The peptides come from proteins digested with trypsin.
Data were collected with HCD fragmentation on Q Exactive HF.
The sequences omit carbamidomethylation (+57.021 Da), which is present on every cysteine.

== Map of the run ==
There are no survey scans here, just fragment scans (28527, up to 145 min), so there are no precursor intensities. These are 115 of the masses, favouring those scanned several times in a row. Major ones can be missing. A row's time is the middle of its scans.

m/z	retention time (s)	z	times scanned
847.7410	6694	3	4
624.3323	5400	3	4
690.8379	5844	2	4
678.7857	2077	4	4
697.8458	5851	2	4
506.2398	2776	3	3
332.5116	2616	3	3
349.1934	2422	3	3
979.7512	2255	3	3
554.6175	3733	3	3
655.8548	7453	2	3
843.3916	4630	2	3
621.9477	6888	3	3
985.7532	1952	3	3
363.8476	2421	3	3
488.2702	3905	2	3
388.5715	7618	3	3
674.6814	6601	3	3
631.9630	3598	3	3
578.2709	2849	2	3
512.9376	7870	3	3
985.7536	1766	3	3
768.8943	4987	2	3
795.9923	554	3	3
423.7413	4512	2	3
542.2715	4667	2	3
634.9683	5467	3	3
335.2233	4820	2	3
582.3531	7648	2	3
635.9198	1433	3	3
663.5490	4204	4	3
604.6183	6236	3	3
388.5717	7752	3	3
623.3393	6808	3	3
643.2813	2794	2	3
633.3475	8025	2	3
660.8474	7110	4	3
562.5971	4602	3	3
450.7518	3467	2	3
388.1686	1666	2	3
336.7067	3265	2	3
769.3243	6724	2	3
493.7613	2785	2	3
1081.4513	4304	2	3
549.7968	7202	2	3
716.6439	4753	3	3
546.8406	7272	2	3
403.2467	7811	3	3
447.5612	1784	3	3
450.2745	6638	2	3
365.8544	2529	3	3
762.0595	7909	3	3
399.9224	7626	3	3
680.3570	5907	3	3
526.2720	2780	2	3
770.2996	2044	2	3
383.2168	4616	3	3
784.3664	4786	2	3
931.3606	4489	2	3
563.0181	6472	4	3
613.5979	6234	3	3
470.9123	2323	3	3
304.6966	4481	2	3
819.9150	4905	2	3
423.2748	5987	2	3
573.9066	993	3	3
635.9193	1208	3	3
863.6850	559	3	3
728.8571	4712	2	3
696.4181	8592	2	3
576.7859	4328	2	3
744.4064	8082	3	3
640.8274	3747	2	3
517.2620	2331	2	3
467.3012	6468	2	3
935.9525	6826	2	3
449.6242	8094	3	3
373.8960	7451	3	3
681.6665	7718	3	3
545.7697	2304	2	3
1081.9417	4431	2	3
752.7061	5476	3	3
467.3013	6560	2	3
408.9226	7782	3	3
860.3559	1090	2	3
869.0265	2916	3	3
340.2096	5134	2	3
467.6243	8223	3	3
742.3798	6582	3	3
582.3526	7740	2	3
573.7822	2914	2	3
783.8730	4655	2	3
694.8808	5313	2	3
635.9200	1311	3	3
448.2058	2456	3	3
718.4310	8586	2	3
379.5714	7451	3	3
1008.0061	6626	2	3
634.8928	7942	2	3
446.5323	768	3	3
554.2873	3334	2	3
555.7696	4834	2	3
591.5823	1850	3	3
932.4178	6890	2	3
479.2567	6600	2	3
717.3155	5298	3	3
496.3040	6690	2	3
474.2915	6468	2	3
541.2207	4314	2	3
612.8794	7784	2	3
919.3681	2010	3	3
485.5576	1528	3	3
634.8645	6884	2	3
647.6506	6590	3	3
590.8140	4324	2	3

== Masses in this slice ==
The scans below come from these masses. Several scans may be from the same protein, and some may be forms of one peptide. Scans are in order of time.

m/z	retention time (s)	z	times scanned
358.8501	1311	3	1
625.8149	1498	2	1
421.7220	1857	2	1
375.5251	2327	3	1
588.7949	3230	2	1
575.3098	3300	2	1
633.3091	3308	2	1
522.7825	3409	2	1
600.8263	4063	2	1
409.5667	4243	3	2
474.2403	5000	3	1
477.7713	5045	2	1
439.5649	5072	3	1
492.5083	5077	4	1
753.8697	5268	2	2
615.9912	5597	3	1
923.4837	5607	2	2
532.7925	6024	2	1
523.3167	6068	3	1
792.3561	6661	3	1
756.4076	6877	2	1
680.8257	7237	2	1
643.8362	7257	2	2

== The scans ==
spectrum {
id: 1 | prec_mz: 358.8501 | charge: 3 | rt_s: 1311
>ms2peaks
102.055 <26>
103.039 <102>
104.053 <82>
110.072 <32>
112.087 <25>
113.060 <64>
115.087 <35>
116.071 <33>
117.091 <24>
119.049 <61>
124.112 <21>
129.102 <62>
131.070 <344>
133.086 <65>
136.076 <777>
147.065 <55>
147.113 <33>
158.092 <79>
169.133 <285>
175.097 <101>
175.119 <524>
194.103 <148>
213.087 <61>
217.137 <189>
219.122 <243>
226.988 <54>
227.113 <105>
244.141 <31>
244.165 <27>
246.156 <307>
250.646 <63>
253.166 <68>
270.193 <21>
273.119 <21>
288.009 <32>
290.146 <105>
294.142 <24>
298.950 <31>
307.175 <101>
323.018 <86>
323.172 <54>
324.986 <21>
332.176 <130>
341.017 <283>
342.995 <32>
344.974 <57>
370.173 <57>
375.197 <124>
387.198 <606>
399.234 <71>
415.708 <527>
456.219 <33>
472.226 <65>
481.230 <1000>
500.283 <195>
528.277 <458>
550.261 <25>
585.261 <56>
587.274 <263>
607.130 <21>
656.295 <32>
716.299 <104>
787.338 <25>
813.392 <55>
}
Candidates:
* IMSRPDEAR [99%]
Ion assignments:
y8^2+	481.230
y7^2+	415.708
y1	175.119
y2	246.156
y5	587.274
a2	217.137
y3	375.197
immonium M	104.053
y1-17	158.092
y8-18^2+	472.226
y7-17	813.392
int(SRPD)	456.219
immonium E	102.055
immonium R-17	112.087
y5^2+	294.142

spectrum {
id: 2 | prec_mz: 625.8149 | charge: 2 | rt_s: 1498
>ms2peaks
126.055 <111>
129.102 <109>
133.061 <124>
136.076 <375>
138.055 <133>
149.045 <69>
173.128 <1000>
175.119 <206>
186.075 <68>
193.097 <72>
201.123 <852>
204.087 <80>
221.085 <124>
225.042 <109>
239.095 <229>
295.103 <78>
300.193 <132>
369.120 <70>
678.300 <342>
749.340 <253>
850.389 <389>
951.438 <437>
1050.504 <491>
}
Candidates:
* TVVTTAGTTEDR [99%]
Ion assignments:
a2	173.128
b2	201.123
y10	1050.504
y9	951.438
y8	850.389
y6	678.300
y7	749.340
y1	175.119
b3	300.193

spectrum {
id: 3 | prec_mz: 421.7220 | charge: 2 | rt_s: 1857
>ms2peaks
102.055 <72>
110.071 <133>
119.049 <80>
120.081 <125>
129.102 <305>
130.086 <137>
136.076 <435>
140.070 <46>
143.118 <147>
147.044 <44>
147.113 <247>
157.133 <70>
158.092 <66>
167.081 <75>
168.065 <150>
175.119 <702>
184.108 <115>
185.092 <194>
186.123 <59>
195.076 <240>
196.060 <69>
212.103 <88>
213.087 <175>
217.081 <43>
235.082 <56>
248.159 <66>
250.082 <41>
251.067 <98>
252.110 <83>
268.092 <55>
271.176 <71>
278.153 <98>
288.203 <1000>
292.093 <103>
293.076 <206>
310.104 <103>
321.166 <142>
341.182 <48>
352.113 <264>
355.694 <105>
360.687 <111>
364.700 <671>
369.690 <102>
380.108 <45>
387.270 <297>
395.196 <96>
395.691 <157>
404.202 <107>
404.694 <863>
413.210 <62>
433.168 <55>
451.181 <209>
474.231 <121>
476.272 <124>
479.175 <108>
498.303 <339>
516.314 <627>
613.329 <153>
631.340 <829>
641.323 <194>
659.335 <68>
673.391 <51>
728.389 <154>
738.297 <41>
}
Candidates:
* NPDEVLR [99%]
Ion assignments:
y2	288.203
y5	631.340
y1	175.119
y6^2+	364.700
y4	516.314
y4-18	498.303
y3	387.270
b2-17	195.076
int(PD-28)	185.092
int(PD)	213.087
y6	728.389
y5-18	613.329
a2	184.108
y6-18^2+	355.694
b3-17	310.104
b2	212.103
immonium E	102.055
y2-17	271.176
y1-17	158.092
precursor-17^2+	413.210

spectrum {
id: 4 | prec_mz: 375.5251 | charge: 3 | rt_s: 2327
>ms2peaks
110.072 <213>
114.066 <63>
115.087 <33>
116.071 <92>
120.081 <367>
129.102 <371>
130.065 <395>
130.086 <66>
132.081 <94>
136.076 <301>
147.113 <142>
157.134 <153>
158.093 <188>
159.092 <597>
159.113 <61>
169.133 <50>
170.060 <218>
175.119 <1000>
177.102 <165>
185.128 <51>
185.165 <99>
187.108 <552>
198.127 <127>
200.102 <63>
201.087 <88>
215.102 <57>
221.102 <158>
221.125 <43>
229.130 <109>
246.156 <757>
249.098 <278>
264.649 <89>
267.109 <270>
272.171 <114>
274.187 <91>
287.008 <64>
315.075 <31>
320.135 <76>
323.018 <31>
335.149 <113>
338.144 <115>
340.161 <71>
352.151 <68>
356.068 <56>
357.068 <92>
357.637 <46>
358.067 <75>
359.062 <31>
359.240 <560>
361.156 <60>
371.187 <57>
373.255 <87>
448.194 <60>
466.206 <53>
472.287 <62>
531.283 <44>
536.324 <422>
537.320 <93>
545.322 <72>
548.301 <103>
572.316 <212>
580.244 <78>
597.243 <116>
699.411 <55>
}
Candidates:
* EHAQNWIAR [99%]
Ion assignments:
y1	175.119
y2	246.156
immonium W	159.092
y3	359.240
b2-18	249.098
b2	267.109
immonium H	110.072
y1-17	158.093
int(IA-28)	157.134
b3	338.144
y2-17	229.130
y4-17^2+	264.649
b5	580.244
b3-18	320.135
y4	545.322
int(AQ)	200.102
b4-18	448.194
b4	466.206
int(IA)	185.128

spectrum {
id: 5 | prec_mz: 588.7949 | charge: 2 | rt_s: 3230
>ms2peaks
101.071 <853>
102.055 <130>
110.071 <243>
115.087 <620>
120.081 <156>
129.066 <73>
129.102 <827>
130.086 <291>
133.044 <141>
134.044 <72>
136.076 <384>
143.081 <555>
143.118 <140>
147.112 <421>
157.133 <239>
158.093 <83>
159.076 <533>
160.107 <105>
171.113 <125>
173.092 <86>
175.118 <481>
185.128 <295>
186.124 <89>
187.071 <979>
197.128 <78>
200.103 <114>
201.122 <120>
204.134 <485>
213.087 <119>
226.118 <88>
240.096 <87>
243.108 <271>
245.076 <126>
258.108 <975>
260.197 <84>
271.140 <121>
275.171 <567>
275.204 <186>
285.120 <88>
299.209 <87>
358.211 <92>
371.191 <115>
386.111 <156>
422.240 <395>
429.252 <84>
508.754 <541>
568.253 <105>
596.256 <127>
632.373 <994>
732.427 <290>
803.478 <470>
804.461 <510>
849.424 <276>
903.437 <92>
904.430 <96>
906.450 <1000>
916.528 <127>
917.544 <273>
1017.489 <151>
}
Candidates:
* AAQGGCPLFAGK [99%]
Ion assignments:
y9	906.450
y6	632.373
immonium Q	101.071
y1-18	129.102
a2	115.087
y3	275.171
b2	143.081
y2	204.134
y1	147.112
y4	422.240
y1-17	130.086
y8	849.424
int(QGG)	243.108
immonium F	120.081
y10-17	1017.489
immonium C(cam)	133.044
b3	271.140
int(PLF)	358.211
y2-18	186.124
int(PLFA)	429.252

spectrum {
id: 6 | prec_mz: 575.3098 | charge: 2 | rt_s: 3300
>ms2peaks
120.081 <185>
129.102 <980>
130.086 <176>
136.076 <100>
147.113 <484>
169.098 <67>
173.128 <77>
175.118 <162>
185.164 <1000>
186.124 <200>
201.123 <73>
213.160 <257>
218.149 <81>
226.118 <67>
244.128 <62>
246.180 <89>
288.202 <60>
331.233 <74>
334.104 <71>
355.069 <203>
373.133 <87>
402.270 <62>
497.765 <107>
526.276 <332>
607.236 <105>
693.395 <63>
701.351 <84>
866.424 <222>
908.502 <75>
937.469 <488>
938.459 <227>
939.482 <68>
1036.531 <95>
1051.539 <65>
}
Candidates:
* IVDEQYALAK [99%]
Ion assignments:
a2	185.164
y1-18	129.102
y8	937.469
y1	147.113
b2	213.160
y1-17	130.086
immonium Y	136.076
y9	1036.531
int(DEQ)	373.133
y2	218.149
y3	331.233
y2-17	201.123
y6	693.395
y4	402.270

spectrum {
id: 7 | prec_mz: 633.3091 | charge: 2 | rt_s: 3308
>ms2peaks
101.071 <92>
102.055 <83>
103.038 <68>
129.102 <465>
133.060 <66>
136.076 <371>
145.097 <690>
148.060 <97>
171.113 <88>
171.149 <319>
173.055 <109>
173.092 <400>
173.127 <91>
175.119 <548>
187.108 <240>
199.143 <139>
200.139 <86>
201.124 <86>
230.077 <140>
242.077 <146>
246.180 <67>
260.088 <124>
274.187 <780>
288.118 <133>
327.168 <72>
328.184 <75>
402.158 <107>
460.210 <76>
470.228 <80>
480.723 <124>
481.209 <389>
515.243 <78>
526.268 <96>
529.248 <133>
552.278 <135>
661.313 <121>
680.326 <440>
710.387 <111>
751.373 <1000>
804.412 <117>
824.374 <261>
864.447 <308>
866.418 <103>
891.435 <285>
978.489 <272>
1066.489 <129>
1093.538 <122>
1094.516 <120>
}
Candidates:
* TADNLAQYDVR [99%]
Ion assignments:
y6	751.373
y2	274.187
a2	145.097
y1	175.119
y5	680.326
b2	173.092
immonium Y	136.076
y7	864.447
y8	978.489
int(DN)	230.077
y4	552.278
b3	288.118
y9	1093.538
b4	402.158
immonium Q	101.071
b5	515.243

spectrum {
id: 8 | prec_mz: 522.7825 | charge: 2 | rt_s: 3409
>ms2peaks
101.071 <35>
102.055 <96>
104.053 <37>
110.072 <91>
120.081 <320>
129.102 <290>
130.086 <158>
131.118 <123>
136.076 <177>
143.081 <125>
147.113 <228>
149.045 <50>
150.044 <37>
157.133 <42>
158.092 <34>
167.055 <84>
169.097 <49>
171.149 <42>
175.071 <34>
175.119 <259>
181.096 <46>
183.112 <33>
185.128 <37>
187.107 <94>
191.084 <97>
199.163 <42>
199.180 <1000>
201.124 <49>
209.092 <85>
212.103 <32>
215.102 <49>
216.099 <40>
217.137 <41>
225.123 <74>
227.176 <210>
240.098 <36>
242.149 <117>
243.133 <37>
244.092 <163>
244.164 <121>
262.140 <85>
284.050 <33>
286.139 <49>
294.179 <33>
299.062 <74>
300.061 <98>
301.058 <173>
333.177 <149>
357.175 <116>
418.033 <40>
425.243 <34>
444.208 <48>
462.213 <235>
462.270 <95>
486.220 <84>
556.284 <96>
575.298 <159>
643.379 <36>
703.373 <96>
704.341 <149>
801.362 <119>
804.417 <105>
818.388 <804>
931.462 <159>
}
Candidates:
* LLNEIEADK [99%]
Ion assignments:
a2	199.180
y7	818.388
y1-18	129.102
y4	462.213
y1	147.113
b2	227.176
int(NE)	244.092
y8	931.462
y5	575.298
y1-17	130.086
y3	333.177
y6	704.341
y7-17	801.362
int(LNE)	357.175
immonium E	102.055
y2	262.140
int(NEIE)	486.220
int(EI-18)	225.123
y4-18	444.208
int(NE-28)	216.099
int(EI)	243.133

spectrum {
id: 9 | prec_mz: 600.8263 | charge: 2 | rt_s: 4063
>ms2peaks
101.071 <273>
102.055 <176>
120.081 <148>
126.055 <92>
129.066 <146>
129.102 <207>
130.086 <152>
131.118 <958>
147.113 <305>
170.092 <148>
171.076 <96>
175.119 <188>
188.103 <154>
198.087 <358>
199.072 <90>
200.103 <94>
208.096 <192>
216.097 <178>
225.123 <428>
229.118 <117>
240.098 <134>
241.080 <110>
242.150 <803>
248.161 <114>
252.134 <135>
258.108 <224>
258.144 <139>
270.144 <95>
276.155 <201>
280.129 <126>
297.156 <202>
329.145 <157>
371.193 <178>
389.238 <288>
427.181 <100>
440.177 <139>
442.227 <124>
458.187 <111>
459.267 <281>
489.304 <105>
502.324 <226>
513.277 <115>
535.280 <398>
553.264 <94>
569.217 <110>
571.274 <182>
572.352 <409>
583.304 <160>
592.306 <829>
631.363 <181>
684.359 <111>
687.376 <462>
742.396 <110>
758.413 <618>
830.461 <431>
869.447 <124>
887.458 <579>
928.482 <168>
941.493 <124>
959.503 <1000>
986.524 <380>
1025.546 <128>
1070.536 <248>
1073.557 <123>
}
Candidates:
* LQEAQELLEK [99%]
Ion assignments:
y8	959.503
b2	242.150
y7	830.461
b2-17	225.123
y9-18^2+	535.280
y1	147.113
y3	389.238
immonium Q	101.071
y9-17	1070.536
y4	502.324
int(QE)	258.108
y1-18	129.102
y2	276.155
y5	631.363
b3	371.193
immonium E	102.055
int(QEA)	329.145
y1-17	130.086
y2-18	258.144
int(QE-18)	240.098
b4	442.227
y8-18	941.493
int(EAQE)	458.187
y6-17	742.396
b5-17	553.264
int(AQ)	200.103

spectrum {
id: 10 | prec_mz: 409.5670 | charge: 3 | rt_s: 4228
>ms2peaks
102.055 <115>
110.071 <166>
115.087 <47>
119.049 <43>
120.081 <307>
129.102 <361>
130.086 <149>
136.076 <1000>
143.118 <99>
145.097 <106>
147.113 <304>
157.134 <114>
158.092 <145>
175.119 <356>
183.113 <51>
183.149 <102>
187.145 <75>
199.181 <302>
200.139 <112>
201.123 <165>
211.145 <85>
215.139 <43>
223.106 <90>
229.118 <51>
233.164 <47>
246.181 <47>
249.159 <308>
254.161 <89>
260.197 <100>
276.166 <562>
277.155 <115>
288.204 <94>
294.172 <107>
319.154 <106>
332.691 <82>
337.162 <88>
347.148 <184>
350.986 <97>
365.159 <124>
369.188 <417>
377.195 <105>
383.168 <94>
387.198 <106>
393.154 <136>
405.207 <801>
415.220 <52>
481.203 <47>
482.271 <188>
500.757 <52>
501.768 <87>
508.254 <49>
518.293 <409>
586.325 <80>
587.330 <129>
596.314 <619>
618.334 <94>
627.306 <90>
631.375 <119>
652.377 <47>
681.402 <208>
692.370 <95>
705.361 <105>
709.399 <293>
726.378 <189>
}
Candidates:
* RPDINLIETR [99%]
Ion assignments:
y3	405.207
b5	596.314
y2	276.166
b3	369.188
y4	518.293
y1	175.119
b6	709.399
a6	681.402
b4	482.271
y1-17	158.092
y5	631.375
immonium E	102.055
y3-18	387.198
b6-17	692.370
b2	254.161

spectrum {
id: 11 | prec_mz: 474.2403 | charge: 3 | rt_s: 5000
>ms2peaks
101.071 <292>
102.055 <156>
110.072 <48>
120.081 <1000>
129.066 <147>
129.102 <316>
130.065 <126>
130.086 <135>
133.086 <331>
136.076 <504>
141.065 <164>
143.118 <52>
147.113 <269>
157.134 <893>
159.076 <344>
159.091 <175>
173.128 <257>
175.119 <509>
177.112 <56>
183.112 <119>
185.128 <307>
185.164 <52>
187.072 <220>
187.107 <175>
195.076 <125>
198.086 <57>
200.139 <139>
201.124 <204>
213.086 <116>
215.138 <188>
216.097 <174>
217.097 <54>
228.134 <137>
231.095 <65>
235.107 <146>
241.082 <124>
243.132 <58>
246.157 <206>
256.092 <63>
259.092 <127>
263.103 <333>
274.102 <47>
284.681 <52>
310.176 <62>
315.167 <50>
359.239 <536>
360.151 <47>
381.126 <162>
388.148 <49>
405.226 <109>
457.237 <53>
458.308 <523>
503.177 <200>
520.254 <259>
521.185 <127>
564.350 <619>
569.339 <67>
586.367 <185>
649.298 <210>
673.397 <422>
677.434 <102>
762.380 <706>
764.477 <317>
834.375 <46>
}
Candidates:
* EEFDVQSQVLAR [99%]
Ion assignments:
immonium F	120.081
y3	359.239
y4	458.308
y1	175.119
y6	673.397
immonium Q	101.071
y2	246.157
b4-18	503.177
y5	586.367
a1	102.055
b2	259.092
b4	521.185
b2-18	241.082
y5-17	569.339
a2	231.095
int(VQS)	315.167
b3-18	388.148

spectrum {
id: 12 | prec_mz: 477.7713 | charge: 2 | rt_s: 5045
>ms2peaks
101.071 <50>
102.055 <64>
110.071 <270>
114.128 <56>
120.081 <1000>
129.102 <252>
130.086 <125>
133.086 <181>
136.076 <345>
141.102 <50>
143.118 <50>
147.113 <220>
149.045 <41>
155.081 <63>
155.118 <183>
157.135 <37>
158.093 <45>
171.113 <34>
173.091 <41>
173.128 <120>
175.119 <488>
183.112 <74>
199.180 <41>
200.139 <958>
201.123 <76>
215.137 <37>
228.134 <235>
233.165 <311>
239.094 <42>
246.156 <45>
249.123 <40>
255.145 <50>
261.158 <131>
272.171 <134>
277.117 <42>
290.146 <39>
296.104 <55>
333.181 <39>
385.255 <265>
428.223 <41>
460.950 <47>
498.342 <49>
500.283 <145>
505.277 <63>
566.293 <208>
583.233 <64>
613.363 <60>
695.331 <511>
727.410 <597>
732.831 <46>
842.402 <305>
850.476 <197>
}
Candidates:
* NINLDLPR [99%]
Ion assignments:
a2	200.139
y6	727.410
y1	175.119
y3	385.255
b2	228.134
y4	500.283
y2	272.171
y5	613.363
y2-17	255.145
y1-17	158.093

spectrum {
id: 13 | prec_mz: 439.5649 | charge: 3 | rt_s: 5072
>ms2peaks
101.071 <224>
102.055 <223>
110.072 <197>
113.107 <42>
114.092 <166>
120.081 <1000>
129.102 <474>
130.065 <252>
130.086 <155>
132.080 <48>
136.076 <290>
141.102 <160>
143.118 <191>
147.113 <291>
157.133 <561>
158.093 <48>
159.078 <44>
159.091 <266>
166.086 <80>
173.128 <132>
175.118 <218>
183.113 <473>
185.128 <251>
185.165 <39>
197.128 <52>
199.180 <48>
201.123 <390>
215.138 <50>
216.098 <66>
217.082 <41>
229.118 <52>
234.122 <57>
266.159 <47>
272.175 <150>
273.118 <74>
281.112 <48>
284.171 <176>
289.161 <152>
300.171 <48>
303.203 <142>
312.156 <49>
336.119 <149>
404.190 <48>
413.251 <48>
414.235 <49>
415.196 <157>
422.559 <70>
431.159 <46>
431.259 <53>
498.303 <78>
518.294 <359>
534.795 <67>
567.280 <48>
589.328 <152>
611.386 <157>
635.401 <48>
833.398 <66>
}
Candidates:
* AIIWDEASQGVK [99%]
Ion assignments:
a2	157.133
y1-18	129.102
y5	518.294
y1	147.113
immonium W	159.091
b2	185.128
immonium Q	101.071
immonium E	102.055
int(IWD)	415.196
y1-17	130.086
y6	589.328
y3	303.203
int(SQG)	273.118
y8	833.398
y4	431.259
y4-17	414.235
y4-18	413.251
int(WDE)	431.159

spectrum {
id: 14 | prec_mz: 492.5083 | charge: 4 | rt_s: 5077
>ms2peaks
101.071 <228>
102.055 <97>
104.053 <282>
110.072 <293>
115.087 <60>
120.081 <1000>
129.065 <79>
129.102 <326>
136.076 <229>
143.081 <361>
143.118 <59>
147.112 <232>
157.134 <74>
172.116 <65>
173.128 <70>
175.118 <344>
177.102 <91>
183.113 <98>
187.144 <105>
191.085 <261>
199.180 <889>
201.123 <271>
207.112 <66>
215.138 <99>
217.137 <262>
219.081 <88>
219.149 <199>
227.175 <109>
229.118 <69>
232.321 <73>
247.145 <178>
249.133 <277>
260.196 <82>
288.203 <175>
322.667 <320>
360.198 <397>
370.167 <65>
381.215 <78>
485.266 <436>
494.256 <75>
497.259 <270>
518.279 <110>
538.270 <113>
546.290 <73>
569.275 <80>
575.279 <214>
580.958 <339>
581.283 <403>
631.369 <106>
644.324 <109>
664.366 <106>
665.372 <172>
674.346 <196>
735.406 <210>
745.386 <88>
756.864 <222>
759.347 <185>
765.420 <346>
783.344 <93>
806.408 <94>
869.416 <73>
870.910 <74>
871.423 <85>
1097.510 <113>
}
Candidates:
* IIEVSRPDLNADFHGQR [99%]
Ion assignments:
immonium F	120.081
a2	199.180
y3	360.198
y1	175.118
y15^3+	580.958
y5^2+	322.667
immonium H	110.072
y4^2+	249.133
y4	497.259
immonium Q	101.071
y13^2+	756.864
y6	759.347
b2	227.175
y5	644.324
immonium E	102.055
y14^2+	806.408
y15^2+	870.910

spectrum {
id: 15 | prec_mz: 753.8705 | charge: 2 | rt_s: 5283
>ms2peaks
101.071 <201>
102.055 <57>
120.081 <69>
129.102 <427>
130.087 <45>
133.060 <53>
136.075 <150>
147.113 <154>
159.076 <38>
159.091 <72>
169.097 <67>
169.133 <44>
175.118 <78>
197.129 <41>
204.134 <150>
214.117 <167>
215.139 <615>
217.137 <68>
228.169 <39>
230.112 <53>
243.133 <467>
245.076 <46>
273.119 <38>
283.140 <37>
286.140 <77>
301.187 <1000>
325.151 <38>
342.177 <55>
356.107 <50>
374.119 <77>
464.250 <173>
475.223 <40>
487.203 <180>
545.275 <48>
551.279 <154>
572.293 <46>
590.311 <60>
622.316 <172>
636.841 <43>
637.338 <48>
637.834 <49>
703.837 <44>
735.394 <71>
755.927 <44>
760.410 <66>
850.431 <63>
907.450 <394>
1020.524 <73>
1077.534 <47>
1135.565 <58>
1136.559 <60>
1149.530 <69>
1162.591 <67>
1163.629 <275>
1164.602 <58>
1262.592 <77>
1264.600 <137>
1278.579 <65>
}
Candidates:
* IEEDLGDIASYPGK [99%]
Ion assignments:
y3	301.187
a2	215.139
b2	243.133
y1-18	129.102
y9	907.450
b4	487.203
y4	464.250
y6	622.316
y5	551.279
y1	147.113
immonium Y	136.075
y2	204.134
y12	1264.600
int(EED)	374.119
int(DLG)	286.140
y10	1020.524
y7	735.394
y8	850.431
y11 M+1	1136.559
y11	1135.565
immonium E	102.055
int(EED-18)	356.107
int(ED)	245.076
y1-17	130.087
int(AS)	159.076

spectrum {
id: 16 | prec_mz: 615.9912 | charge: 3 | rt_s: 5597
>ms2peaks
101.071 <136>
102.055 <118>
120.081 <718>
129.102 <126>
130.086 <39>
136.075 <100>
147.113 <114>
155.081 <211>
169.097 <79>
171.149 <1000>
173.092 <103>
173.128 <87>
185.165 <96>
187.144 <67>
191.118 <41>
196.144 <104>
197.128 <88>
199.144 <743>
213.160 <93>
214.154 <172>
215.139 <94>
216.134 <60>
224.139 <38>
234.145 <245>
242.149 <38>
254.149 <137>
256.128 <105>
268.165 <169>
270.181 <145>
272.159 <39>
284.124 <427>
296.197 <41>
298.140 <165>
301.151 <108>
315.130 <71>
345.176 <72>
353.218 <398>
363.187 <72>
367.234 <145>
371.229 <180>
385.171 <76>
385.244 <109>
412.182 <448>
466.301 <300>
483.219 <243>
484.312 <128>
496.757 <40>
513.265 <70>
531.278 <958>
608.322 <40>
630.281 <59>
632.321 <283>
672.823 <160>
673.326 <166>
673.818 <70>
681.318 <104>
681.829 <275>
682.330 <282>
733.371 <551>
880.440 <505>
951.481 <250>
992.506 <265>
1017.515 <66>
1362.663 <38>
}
Candidates:
* IVATIPGDQAFTTPAESK [99%]
Ion assignments:
y5	531.278
immonium F	120.081
y7	733.371
y8	880.440
y6	632.321
y9	951.481
y2	234.145
int(IPG)	268.165
int(PAE)	298.140
b4-18	367.234
int(VAT-18)	254.149
immonium Q	101.071
y1-18	129.102
immonium E	102.055
y1	147.113
b4	385.244
y3-18^2+	173.092
a2	185.165
b2	213.160
int(PAES)	385.171
y3	363.187
y3-18	345.176
int(DQA)	315.130
y5-18	513.265
y2-18	216.134
int(VAT)	272.159
y1-17	130.086

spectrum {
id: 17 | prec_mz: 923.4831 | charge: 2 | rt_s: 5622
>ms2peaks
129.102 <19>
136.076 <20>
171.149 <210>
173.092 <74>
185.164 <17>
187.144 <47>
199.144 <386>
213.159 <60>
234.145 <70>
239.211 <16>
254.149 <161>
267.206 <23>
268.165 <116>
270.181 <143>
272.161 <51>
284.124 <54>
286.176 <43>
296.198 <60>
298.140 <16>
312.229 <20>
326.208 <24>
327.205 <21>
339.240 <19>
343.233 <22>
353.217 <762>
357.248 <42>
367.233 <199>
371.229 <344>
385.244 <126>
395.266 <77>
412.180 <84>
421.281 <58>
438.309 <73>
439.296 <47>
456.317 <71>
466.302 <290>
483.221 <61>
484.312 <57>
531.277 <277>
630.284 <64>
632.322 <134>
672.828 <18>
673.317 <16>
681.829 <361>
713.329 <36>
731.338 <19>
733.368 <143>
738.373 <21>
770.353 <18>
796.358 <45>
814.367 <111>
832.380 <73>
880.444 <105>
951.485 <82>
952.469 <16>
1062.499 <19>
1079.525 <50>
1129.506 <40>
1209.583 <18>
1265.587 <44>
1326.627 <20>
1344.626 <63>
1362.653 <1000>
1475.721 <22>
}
The same neutral mass as scan 16, in a different charge state and at about the same time. The peaks in common include that scan's b2, b4, y2, y5, y6, y7, y8 and y9.
Candidates:
* IVATIPGDQAFTTPAESK [99%]
Ion assignments:
y5	531.277
b4-18	367.233
y7	733.368
y6	632.322
b4	385.244
y8	880.444
y9	951.485
y2	234.145
b2	213.159
y10	1079.525
a4	357.248
y10-17	1062.499
y1-18	129.102
a2	185.164

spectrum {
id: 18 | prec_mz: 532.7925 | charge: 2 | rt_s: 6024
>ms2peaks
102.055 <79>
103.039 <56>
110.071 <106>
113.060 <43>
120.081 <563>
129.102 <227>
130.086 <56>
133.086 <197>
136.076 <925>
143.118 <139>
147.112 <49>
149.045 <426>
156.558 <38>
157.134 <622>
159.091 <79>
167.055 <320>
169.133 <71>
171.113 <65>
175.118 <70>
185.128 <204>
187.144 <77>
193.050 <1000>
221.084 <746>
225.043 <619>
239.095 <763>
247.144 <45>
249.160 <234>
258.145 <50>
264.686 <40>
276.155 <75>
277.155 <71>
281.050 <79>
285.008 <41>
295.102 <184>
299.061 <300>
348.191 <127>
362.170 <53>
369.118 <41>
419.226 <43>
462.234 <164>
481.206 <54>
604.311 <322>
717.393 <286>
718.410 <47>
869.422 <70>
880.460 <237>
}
Candidates:
* ALYLAAWEK [99%]
Ion assignments:
immonium Y	136.076
a2	157.134
y5	604.311
y6	717.393
y7	880.460
y1-18	129.102
b2	185.128
y3	462.234
b3	348.191
immonium W	159.091
immonium E	102.055
y2	276.155
y1-17	130.086
y2-18	258.145
y1	147.112
int(YLAA)	419.226

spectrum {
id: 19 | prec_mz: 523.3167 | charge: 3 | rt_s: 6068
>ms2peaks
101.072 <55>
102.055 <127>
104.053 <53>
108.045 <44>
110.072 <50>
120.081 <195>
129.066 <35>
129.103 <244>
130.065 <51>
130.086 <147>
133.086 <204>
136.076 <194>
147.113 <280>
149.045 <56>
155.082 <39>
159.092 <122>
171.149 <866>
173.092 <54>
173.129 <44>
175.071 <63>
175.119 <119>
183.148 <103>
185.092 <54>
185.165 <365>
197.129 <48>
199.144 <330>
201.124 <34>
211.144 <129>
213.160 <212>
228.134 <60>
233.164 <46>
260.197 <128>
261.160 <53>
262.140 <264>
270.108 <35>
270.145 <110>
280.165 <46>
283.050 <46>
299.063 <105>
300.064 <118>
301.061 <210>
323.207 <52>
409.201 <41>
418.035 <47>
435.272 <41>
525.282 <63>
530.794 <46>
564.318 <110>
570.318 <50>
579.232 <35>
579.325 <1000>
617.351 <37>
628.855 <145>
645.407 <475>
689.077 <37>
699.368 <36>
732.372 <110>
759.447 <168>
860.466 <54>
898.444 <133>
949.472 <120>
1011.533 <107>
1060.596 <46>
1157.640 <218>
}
Candidates:
* VVIVPSLKDEEVIK [99%]
Ion assignments:
y10^2+	579.325
a2	171.149
b2	199.144
y1	147.113
y1-18	129.103
y10	1157.640
y1-17	130.086
y11^2+	628.855
y2	260.197
immonium E	102.055
y6	732.372
y7	860.466
y10-18^2+	570.318
y9^2+	530.794
y9	1060.596
y5	617.351

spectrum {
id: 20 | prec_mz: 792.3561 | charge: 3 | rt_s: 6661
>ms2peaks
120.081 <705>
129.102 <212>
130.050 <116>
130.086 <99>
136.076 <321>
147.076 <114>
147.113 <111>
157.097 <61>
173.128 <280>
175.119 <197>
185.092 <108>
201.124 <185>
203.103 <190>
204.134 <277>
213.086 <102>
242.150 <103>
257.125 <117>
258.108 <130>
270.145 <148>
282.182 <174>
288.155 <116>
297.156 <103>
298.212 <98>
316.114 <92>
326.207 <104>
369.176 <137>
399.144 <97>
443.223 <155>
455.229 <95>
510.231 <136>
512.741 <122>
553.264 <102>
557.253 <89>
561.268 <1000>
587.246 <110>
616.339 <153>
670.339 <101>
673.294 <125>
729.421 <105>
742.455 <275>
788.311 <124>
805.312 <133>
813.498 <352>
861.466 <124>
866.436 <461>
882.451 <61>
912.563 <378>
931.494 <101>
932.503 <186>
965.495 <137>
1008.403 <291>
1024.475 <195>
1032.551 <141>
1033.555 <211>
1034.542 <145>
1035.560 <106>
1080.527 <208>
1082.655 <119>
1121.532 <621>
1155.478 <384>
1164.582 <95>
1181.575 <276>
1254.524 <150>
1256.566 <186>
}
Candidates:
* VDSHAYN(deam)GYFVPPNYDSMIGK [90%]
Ion assignments:
y10^2+	561.268
immonium F	120.081
y10	1121.532
b10	1155.478
immonium Y	136.076
b9	1008.403
y2	204.134
y1-18	129.102
y9	1024.475
b5	510.231
b6	673.294
y9^2+	512.741
y1	147.113
int(PPNYD)	587.246
y1-17	130.086

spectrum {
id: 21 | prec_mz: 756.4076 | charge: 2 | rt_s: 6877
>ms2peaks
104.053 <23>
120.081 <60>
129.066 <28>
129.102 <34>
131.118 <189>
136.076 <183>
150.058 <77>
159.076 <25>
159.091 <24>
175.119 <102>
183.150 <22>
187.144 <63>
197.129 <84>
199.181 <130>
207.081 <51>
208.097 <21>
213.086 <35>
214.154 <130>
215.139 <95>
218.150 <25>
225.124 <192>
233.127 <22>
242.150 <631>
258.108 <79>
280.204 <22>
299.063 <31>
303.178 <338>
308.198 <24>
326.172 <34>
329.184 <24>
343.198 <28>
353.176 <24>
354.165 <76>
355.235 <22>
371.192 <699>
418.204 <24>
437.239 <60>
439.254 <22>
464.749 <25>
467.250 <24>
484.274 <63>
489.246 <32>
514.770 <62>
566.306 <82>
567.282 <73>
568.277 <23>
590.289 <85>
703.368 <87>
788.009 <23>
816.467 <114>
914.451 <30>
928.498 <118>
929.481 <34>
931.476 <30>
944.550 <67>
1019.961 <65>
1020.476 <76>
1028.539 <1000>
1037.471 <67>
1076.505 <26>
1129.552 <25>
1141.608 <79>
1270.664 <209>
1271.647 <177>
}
Candidates:
* LQELPDLLTADGAR [99%]
Ion assignments:
y10	1028.539
b3	371.192
b2	242.150
y3	303.178
y12	1270.664
b2-17	225.124
a2	214.154
y8	816.467
y1	175.119
int(LT)	215.139
y7	703.368
y6	590.289
int(LT-18)	197.129
int(QE)	258.108
y11	1141.608
b3-17	354.165
int(LT-28)	187.144
b4	484.274
y10^2+	514.770
int(PD)	213.086
int(LPD)	326.172
y5	489.246
y9	931.476
y9-17	914.451
int(GA)	129.066
a3	343.198
y4	418.204
b4-17	467.250
b3-18	353.176
int(LPDL)	439.254

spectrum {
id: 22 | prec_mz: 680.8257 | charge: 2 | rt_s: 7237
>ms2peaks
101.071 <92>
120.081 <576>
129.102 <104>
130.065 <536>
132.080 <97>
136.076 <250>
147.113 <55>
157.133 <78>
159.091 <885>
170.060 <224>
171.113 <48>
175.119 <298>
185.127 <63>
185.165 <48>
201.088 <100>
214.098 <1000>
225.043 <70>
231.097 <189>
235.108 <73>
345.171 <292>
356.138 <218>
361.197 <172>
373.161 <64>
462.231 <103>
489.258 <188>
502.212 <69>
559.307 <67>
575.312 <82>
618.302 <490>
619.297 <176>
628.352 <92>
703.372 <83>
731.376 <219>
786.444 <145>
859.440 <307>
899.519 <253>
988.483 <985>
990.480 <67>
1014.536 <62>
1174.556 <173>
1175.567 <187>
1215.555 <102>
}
Candidates:
* WWEQIEQWR [99%]
Ion assignments:
y7	988.483
immonium W	159.091
y4	618.302
y6	859.440
y1	175.119
a2	345.171
y5	731.376
y3	489.258
y8 M+1	1175.567
y8	1174.556
y2	361.197
immonium Q	101.071
b3	502.212
b2	373.161

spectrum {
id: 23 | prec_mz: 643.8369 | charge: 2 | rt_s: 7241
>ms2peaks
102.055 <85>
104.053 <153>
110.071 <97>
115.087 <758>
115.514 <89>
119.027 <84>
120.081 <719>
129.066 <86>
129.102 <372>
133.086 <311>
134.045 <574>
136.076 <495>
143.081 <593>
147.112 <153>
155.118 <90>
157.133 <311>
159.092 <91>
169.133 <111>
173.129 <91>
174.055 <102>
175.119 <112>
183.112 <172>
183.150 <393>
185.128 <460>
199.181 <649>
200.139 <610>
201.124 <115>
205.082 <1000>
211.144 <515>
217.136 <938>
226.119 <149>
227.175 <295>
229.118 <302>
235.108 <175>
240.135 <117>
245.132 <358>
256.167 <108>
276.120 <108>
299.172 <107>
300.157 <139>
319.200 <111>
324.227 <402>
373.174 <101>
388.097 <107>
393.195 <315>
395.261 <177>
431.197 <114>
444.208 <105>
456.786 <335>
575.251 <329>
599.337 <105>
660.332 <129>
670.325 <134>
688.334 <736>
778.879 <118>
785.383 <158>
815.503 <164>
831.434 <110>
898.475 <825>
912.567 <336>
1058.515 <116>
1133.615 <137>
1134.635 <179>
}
Candidates:
* MLADSGLPIIAAD [99%]
Ion assignments:
y2	205.082
a2	217.136
b9	898.475
b7	688.334
y1	134.045
int(LPI)	324.227
b2	245.132
b6	575.251
b8	785.383
immonium M	104.053
int(LAD)	300.157
b7-18	670.325
b4	431.197
y3	276.120
int(IAA)	256.167
y6	599.337
int(DSGL)	373.174

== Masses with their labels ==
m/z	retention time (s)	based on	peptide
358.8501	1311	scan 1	IMSRPDEAR
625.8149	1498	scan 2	TVVTTAGTTEDR
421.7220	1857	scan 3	NPDEVLR
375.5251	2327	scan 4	EHAQNWIAR
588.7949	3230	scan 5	AAQGGCPLFAGK
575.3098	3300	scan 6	IVDEQYALAK
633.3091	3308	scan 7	TADNLAQYDVR
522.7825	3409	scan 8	LLNEIEADK
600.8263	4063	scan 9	LQEAQELLEK
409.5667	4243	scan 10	RPDINLIETR
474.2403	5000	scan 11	EEFDVQSQVLAR
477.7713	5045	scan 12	NINLDLPR
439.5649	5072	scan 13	AIIWDEASQGVK
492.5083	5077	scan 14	IIEVSRPDLNADFHGQR
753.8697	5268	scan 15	IEEDLGDIASYPGK
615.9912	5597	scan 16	IVATIPGDQAFTTPAESK
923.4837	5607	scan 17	IVATIPGDQAFTTPAESK
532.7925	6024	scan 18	ALYLAAWEK
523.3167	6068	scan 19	VVIVPSLKDEEVIK
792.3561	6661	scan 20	VDSHAYN(deam)GYFVPPNYDSMIGK
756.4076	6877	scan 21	LQELPDLLTADGAR
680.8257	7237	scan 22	WWEQIEQWR
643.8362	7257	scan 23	MLADSGLPIIAAD